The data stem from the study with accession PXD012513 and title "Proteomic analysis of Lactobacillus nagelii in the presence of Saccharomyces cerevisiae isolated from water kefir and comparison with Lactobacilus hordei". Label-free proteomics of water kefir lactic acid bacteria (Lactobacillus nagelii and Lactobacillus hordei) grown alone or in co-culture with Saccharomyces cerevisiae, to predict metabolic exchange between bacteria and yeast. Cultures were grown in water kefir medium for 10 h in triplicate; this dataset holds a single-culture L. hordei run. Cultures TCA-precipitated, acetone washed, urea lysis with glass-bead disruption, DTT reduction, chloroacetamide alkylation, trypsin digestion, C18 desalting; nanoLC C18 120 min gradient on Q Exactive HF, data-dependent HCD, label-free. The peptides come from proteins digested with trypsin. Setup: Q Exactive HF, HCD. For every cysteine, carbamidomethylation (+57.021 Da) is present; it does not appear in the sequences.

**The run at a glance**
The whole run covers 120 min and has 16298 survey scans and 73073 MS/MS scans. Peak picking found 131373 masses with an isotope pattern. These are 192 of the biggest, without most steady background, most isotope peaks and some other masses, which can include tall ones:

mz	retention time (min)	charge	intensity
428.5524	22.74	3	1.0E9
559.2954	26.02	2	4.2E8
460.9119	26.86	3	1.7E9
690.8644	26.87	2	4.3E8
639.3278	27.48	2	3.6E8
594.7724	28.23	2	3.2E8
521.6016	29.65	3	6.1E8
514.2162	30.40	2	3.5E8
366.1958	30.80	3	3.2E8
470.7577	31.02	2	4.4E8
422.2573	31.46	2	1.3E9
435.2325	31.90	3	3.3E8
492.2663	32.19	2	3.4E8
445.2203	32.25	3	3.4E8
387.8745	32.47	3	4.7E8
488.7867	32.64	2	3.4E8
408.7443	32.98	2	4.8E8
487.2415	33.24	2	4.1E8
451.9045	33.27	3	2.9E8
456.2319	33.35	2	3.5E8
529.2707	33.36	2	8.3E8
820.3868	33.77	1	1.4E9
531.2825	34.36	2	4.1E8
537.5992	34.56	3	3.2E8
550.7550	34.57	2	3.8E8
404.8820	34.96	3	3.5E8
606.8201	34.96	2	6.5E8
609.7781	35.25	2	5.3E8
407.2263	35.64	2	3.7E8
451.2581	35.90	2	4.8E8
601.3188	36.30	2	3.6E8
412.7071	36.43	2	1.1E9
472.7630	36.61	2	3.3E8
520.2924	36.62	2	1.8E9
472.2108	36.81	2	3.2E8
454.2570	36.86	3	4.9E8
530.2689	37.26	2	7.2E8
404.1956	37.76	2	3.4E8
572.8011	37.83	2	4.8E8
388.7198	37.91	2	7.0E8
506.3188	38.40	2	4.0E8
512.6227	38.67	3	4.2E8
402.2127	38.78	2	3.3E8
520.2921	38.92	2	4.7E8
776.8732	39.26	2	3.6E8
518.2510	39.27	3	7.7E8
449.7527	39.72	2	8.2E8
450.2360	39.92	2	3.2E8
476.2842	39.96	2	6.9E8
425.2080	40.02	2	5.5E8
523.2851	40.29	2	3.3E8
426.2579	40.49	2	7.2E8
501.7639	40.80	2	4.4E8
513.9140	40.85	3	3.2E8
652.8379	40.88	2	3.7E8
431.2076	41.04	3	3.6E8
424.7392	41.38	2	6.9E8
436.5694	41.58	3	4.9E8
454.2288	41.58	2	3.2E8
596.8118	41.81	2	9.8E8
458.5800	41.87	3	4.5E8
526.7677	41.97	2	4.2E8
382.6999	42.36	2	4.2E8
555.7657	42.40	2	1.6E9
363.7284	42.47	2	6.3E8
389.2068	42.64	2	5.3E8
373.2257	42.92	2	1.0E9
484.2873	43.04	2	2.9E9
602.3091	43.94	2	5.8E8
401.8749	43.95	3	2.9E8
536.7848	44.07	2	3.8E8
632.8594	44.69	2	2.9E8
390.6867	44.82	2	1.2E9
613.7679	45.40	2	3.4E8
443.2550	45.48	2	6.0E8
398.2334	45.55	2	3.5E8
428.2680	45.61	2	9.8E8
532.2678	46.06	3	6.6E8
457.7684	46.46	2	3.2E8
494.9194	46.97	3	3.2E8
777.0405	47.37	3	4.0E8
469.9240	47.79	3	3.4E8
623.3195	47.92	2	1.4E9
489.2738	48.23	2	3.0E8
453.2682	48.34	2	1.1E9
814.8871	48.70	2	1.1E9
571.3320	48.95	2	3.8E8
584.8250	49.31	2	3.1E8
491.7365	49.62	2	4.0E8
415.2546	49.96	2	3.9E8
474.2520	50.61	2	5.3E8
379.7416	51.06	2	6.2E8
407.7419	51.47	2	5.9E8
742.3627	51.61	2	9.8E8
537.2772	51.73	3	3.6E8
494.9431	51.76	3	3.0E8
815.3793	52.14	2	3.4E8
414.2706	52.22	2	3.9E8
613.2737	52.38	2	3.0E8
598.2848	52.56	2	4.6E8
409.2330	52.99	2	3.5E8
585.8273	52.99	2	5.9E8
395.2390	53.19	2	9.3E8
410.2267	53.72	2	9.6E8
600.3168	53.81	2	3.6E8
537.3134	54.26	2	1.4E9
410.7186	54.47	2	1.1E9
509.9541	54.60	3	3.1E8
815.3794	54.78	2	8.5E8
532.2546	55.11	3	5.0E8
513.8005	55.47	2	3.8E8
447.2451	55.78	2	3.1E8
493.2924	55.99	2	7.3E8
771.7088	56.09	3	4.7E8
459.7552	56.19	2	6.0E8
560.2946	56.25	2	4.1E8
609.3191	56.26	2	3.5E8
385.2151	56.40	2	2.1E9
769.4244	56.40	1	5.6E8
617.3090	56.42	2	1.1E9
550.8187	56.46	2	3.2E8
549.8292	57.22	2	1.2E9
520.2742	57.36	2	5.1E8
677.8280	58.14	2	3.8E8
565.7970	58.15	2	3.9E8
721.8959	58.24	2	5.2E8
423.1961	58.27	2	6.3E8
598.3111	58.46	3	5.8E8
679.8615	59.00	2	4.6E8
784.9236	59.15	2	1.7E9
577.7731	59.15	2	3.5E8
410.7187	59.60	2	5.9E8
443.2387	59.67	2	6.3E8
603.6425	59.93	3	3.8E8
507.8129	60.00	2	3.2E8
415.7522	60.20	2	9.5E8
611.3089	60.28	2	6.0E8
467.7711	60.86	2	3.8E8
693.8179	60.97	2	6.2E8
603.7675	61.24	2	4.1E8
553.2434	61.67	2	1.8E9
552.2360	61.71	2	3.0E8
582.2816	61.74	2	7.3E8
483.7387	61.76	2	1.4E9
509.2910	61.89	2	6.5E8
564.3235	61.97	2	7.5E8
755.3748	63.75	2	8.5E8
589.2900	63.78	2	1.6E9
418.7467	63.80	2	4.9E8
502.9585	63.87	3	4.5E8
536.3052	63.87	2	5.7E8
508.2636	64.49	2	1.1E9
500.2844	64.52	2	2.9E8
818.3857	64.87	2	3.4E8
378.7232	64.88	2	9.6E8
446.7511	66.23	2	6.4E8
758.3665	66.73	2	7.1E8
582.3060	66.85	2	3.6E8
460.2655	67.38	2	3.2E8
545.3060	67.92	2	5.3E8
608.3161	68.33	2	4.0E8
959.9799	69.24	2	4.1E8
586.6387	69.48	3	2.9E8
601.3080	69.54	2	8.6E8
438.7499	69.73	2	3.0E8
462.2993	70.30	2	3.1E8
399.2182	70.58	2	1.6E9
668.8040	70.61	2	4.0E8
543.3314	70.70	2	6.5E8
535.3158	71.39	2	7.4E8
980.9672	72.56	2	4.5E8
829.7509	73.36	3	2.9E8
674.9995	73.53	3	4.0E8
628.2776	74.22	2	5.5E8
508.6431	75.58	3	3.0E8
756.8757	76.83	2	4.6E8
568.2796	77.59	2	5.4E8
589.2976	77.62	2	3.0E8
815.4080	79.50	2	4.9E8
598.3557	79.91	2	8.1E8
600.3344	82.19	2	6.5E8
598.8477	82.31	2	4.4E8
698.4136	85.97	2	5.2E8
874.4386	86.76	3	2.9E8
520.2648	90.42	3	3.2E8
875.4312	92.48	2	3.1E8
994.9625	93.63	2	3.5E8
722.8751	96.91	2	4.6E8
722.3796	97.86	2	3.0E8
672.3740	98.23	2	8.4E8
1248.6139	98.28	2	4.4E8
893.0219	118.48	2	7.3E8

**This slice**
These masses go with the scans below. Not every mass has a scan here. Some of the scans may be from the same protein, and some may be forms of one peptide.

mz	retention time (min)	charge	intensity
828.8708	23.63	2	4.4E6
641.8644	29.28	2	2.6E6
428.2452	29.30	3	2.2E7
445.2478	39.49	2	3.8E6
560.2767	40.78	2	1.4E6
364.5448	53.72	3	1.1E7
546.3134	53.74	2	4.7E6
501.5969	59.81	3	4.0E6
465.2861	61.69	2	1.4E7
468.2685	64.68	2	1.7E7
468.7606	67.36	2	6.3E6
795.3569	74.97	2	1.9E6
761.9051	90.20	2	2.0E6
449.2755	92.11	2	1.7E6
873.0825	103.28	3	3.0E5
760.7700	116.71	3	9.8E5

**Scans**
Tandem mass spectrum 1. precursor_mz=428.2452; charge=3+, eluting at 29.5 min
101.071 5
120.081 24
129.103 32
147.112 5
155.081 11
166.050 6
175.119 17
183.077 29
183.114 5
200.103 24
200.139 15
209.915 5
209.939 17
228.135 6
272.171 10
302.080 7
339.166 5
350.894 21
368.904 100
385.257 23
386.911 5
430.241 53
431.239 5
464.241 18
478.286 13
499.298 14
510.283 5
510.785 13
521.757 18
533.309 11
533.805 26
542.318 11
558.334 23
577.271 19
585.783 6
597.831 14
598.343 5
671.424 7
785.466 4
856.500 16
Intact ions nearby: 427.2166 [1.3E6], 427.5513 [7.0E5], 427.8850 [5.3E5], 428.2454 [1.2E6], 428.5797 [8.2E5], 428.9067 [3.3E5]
What it could be:
#1 AQQVANIKPTGR (0.99)
Identified fragments:
* 430.24 = y_4
* 183.08 = b_2-NH3
* 533.81 = y_10-NH3++
* 200.10 = b_2
* 558.33 = y_5
* 175.12 = y_1
* 856.50 = y_8
* 597.83 = y_11-NH3++
* 478.29 = y_9++
* 542.32 = y_10++
* 533.31 = y_10-H2O++
* 671.42 = y_6
* 101.07 = Q immonium
* 785.47 = y_7

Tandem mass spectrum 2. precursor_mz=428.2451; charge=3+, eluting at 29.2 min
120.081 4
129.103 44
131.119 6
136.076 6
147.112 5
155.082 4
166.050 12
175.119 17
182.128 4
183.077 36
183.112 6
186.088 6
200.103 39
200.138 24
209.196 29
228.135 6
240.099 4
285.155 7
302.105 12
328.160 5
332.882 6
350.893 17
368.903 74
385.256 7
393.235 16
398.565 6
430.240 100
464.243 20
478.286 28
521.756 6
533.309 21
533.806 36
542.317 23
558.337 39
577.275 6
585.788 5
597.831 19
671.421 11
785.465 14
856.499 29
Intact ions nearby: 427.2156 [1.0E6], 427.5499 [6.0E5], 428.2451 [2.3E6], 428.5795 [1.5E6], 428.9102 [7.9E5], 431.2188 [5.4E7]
The same precursor as scan 1 and at about the same time. Shared peaks include that scan's y_1, y_4, y_5, y_6, y_7, y_8, y_9++ and y_10++.
What it could be:
#1 AQQVANIKPTGR (0.99)
Identified fragments:
* 430.24 = y_4
* 200.10 = b_2
* 558.34 = y_5
* 183.08 = b_2-NH3
* 533.81 = y_10-NH3++
* 856.50 = y_8
* 478.29 = y_9++
* 200.14 = int. QV-CO
* 542.32 = y_10++
* 533.31 = y_10-H2O++
* 597.83 = y_11-NH3++
* 175.12 = y_1
* 393.24 = y_7++
* 785.47 = y_7
* 671.42 = y_6
* 285.16 = int. VAN
* 186.09 = int. AN
* 228.14 = int. QV
* 328.16 = b_3

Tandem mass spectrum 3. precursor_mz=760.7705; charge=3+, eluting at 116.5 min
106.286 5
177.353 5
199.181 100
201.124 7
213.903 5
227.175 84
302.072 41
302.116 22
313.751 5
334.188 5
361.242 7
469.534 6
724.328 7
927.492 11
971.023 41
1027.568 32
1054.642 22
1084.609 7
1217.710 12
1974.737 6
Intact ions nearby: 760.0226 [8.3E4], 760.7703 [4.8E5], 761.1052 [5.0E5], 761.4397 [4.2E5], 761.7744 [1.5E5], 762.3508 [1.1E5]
What it could be:
#1 LLISGGGTGGHIYPALALIDTLK (0.90)
Identified fragments:
* 199.18 = a_2
* 227.18 = b_2
* 971.02 = y_20++
* 1027.57 = y_21++
* 1054.64 = y_10
* 1217.71 = y_11
* 927.49 = y_19++
* 361.24 = y_3
* 201.12 = int. IS

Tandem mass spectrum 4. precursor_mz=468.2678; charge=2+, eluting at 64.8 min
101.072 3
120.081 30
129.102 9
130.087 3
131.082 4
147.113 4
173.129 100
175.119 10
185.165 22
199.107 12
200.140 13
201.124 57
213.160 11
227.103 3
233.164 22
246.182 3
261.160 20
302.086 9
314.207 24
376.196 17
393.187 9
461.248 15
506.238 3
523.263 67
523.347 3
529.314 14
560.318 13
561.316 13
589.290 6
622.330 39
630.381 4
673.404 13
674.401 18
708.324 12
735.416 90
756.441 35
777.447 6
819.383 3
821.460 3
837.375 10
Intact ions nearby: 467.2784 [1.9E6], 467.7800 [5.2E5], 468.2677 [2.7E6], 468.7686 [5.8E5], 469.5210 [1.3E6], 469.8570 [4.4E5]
What it could be:
#1 TVLVFGGSR (0.99)
Identified fragments:
* 173.13 = a_2
* 735.42 = y_7
* 523.26 = y_5
* 201.12 = b_2
* 622.33 = y_6
* 120.08 = F immonium
* 314.21 = b_3
* 185.17 = int. VL-CO
* 376.20 = y_4
* 213.16 = int. VL
* 175.12 = y_1
* 506.24 = y_5-NH3

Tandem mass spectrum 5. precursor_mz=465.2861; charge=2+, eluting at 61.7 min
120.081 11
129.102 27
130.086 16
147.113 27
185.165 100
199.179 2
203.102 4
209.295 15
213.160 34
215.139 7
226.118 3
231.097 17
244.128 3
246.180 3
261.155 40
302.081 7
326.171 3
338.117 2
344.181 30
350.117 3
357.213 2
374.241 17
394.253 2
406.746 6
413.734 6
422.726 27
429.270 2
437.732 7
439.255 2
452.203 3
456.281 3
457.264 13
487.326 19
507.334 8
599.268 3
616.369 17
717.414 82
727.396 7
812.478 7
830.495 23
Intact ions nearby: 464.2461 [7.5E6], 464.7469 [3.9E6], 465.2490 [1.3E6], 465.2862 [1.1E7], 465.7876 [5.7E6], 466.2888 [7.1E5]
What it could be:
#1 VLTELINK (0.99)
Identified fragments:
* 185.17 = a_2
* 717.41 = y_6
* 261.16 = y_2
* 213.16 = b_2
* 344.18 = int. LTE
* 129.10 = y_1-H2O
* 147.11 = y_1
* 830.50 = y_7
* 487.33 = y_4
* 374.24 = y_3
* 231.10 = int. TE
* 616.37 = y_5
* 130.09 = y_1-NH3
* 457.26 = int. LTEL
* 812.48 = y_7-H2O
* 215.14 = int. LT
* 406.75 = y_7-H2O++
* 203.10 = int. TE-CO
* 244.13 = y_2-NH3
* 456.28 = precursor-H2O++
* 326.17 = int. LTE-H2O
* 357.21 = y_3-NH3

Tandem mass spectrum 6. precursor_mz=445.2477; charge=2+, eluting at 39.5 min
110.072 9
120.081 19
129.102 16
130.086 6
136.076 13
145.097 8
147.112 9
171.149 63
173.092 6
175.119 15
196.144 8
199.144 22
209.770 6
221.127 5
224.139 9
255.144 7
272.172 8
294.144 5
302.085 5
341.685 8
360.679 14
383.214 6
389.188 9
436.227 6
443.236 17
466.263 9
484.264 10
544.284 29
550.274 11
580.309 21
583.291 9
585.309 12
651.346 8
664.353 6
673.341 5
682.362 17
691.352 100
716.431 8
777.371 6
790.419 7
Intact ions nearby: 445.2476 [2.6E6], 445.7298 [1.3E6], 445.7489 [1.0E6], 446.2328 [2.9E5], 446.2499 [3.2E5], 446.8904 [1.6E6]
What it could be:
#1 VVFTGNPR (0.99)
Identified fragments:
* 691.35 = y_6
* 171.15 = a_2
* 544.28 = y_5
* 199.14 = b_2
* 120.08 = F immonium
* 443.24 = y_4
* 175.12 = y_1
* 272.17 = y_2
* 790.42 = y_7
* 255.14 = y_2-NH3
* 673.34 = y_6-H2O

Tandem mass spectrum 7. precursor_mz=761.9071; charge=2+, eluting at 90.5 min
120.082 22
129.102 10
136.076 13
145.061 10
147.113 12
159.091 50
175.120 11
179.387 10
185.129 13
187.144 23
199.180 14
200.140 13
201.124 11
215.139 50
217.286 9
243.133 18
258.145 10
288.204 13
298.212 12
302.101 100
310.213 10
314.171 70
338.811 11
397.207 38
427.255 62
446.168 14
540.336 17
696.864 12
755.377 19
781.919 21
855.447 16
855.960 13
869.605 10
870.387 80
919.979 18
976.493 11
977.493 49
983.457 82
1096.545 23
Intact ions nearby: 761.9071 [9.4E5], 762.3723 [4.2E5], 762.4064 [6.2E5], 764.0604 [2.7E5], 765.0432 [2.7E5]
What it could be:
#1 AIELLSDYLETQK (0.90)
Identified fragments:
* 983.46 = y_8
* 314.17 = b_3
* 427.26 = b_4
* 1096.55 = y_9
* 540.34 = b_5
* 185.13 = b_2
* 136.08 = Y immonium
* 147.11 = y_1
* 258.15 = y_2-NH3
* 129.10 = y_1-H2O

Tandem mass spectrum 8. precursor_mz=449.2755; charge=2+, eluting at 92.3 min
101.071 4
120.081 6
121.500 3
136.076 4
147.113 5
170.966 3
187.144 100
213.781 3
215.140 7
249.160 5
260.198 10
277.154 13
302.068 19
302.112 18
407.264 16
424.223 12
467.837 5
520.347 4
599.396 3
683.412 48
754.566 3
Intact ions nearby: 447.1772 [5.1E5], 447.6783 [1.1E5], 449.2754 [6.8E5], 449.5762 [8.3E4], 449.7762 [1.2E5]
What it could be:
#1 TIYLFLK (0.99)
Identified fragments:
* 187.14 = a_2
* 683.41 = y_5
* 407.26 = y_3
* 277.15 = int. IY
* 424.22 = int. YLF
* 260.20 = y_2
* 215.14 = b_2
* 120.08 = F immonium
* 249.16 = int. IY-CO
* 147.11 = y_1
* 136.08 = Y immonium
* 520.35 = y_4

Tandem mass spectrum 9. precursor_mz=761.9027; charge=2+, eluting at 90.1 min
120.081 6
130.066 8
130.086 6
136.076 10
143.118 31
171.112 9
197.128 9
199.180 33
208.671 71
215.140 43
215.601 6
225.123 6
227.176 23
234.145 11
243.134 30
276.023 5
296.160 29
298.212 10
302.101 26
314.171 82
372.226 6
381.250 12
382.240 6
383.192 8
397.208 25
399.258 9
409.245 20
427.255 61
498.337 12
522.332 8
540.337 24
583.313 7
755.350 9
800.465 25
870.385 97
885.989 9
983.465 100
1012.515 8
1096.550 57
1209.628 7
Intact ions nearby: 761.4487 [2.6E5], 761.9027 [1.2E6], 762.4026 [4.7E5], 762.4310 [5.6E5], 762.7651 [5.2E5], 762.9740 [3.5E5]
The same precursor as scan 7 and at about the same time. The peaks in common include that scan's b_3, b_4, b_5, y_8 and y_9.
What it could be:
#1 AIELLSDYLETQK (0.90)
Identified fragments:
* 983.47 = y_8
* 314.17 = b_3
* 427.26 = b_4
* 1096.55 = y_9
* 215.14 = int. IE-CO
* 199.18 = int. LL-CO
* 243.13 = int. IE
* 296.16 = b_3-H2O
* 540.34 = b_5
* 227.18 = int. LL
* 409.25 = b_4-H2O
* 136.08 = Y immonium
* 399.26 = a_4
* 522.33 = b_5-H2O
* 1209.63 = y_10
* 130.09 = y_1-NH3
* 225.12 = int. IE-H2O

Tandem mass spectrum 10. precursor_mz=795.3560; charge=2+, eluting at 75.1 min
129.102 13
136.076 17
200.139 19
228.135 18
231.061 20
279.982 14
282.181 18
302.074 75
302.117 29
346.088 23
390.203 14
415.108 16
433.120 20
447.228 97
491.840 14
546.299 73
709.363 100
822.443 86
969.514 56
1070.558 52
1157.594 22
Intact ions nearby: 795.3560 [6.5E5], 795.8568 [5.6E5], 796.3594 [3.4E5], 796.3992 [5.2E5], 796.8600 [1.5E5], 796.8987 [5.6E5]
What it could be:
#1 DDDSSTFLYVGTNR (0.99)
Identified fragments:
* 709.36 = y_6
* 447.23 = y_4
* 822.44 = y_7
* 546.30 = y_5
* 969.51 = y_8
* 1070.56 = y_9
* 346.09 = b_3
* 1157.59 = y_10
* 433.12 = b_4
* 231.06 = b_2
* 136.08 = Y immonium
* 415.11 = b_4-H2O

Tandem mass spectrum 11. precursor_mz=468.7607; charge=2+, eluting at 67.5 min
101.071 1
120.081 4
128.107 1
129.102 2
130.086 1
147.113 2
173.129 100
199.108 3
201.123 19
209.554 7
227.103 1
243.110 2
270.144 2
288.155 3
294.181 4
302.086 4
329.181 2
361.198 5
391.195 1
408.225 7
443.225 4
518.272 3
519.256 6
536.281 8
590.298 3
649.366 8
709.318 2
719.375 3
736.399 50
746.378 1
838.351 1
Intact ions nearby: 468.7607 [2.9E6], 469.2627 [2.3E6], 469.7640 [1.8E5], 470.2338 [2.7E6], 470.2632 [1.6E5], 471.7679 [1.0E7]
What it could be:
#1 SLSLQNFK (0.99)
Identified fragments:
* 173.13 = a_2
* 736.40 = y_6
* 201.12 = b_2
* 649.37 = y_5
* 536.28 = y_4
* 408.23 = y_3
* 519.26 = y_4-NH3
* 443.23 = int. SLQN
* 120.08 = F immonium
* 294.18 = y_2
* 518.27 = y_4-H2O
* 288.16 = b_3
* 719.38 = y_6-NH3
* 147.11 = y_1
* 270.14 = b_3-H2O
* 129.10 = y_1-H2O
* 243.11 = int. QN
* 329.18 = int. SLQ
* 391.20 = y_3-NH3
* 130.09 = y_1-NH3
* 101.07 = Q immonium

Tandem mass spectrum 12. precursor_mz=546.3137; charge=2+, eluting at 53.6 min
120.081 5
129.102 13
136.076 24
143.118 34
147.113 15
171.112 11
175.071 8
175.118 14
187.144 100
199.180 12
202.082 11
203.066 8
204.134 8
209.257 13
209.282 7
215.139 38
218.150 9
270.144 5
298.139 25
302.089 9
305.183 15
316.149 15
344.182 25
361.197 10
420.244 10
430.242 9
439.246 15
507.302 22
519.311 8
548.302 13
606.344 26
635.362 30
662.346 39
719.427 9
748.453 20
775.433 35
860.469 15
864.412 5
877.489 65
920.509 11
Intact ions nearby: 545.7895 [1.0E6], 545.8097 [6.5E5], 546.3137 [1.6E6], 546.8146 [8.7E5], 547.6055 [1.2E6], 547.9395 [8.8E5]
What it could be:
#1 TIEIQGFKR (0.99)
Identified fragments:
* 187.14 = a_2
* 877.49 = y_7
* 215.14 = b_2
* 635.36 = y_5
* 344.18 = b_3
* 507.30 = y_4
* 748.45 = y_6
* 439.25 = y_7++
* 860.47 = y_7-NH3
* 175.12 = y_1
* 430.24 = y_7-H2O++
* 120.08 = F immonium
Probable second peptide in the scan: DSILNSGVTGK, charge 2, m/z 545.79; its peaks: y_1 147.11, b_2 203.07, y_2 204.13, y_3 305.18, b_3 316.15, y_6 548.30, y_7 662.35, y_8 775.43

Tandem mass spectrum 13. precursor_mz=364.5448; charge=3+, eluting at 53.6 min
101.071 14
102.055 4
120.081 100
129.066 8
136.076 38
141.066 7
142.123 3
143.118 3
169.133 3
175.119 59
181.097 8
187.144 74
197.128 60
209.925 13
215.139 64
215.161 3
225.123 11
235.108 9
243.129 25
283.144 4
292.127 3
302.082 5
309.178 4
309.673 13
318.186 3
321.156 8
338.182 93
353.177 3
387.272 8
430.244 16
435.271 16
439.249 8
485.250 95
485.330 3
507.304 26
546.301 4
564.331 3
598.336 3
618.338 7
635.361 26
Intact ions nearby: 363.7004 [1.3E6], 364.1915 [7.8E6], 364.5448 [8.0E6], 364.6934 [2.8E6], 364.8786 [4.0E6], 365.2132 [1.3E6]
The same neutral mass as scan 12, at another charge and at about the same time. The peaks in common include that scan's b_2, y_1, y_4, y_5 and y_7++.
What it could be:
#1 TIEIQGFKR (0.99)
Identified fragments:
* 120.08 = F immonium
* 187.14 = a_2
* 215.14 = b_2
* 197.13 = b_2-H2O
* 175.12 = y_1
* 507.30 = y_4
* 635.36 = y_5
* 430.24 = y_7-H2O++
* 101.07 = Q immonium
* 309.67 = y_5-NH3++
* 439.25 = y_7++
* 618.34 = y_5-NH3
* 102.06 = E immonium
* 318.19 = y_5++

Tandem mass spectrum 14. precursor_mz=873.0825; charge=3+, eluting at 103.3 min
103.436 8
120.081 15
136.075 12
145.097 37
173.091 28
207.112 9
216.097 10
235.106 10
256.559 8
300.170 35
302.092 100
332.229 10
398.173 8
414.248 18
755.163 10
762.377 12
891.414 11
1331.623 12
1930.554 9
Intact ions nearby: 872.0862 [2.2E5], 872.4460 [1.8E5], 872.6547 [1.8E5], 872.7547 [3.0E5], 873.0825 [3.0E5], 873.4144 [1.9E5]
What it could be: no confident match

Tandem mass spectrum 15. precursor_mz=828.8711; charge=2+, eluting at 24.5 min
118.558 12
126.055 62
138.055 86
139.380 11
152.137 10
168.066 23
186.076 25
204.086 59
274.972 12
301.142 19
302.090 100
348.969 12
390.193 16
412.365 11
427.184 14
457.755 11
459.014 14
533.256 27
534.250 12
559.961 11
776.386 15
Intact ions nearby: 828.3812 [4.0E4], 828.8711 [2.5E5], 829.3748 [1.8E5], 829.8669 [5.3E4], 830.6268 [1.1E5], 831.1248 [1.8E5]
What it could be: none found

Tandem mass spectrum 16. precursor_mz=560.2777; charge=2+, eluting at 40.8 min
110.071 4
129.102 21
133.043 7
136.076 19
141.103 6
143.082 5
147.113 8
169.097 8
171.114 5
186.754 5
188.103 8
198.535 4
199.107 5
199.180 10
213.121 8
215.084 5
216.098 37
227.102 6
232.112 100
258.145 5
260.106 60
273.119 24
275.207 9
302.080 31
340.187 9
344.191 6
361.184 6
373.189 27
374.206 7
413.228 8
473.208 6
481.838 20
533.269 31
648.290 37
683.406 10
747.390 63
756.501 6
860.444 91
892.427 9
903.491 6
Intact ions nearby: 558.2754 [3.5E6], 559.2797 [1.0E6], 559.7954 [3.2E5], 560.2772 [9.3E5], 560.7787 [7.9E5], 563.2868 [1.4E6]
What it could be: no peptide assigned

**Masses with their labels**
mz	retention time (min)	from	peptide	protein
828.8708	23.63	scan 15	no label	-
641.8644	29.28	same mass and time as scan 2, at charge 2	AQQVANIKPTGR	murG
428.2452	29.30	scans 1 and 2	AQQVANIKPTGR	murG
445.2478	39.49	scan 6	VVFTGNPR	murG
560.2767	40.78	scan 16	no label	-
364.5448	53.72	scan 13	TIEIQGFKR	murG
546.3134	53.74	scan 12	TIEIQGFKR	murG
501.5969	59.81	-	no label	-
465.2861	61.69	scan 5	VLTELINK	murG
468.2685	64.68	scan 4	TVLVFGGSR	murG
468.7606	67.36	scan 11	SLSLQNFK	murG
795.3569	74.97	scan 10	DDDSSTFLYVGTNR	murG
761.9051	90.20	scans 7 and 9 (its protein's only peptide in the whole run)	AIELLSDYLETQK	Conserved protein (A7A0M5) (rests on one peptide)
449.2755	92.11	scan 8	TIYLFLK	murG
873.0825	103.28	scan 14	no label	-
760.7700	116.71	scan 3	LLISGGGTGGHIYPALALIDTLK	murG

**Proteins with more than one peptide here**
- Scans 1, 2, 3, 4, 5, 6, 8, 10, 11, 12 and 13: 9 peptides of UDP-N-acetylglucosamine--N-acetylmuramyl-(pentapeptide) pyrophosphoryl-undecaprenol N-acetylglucosamine transferase (murG, A0A3S6QV07, Liquorilactobacillus hordei). These scans cover residues 3-25, 27-40, 56-79, 157-176, 188-196 and 356-363 of its 363 residues.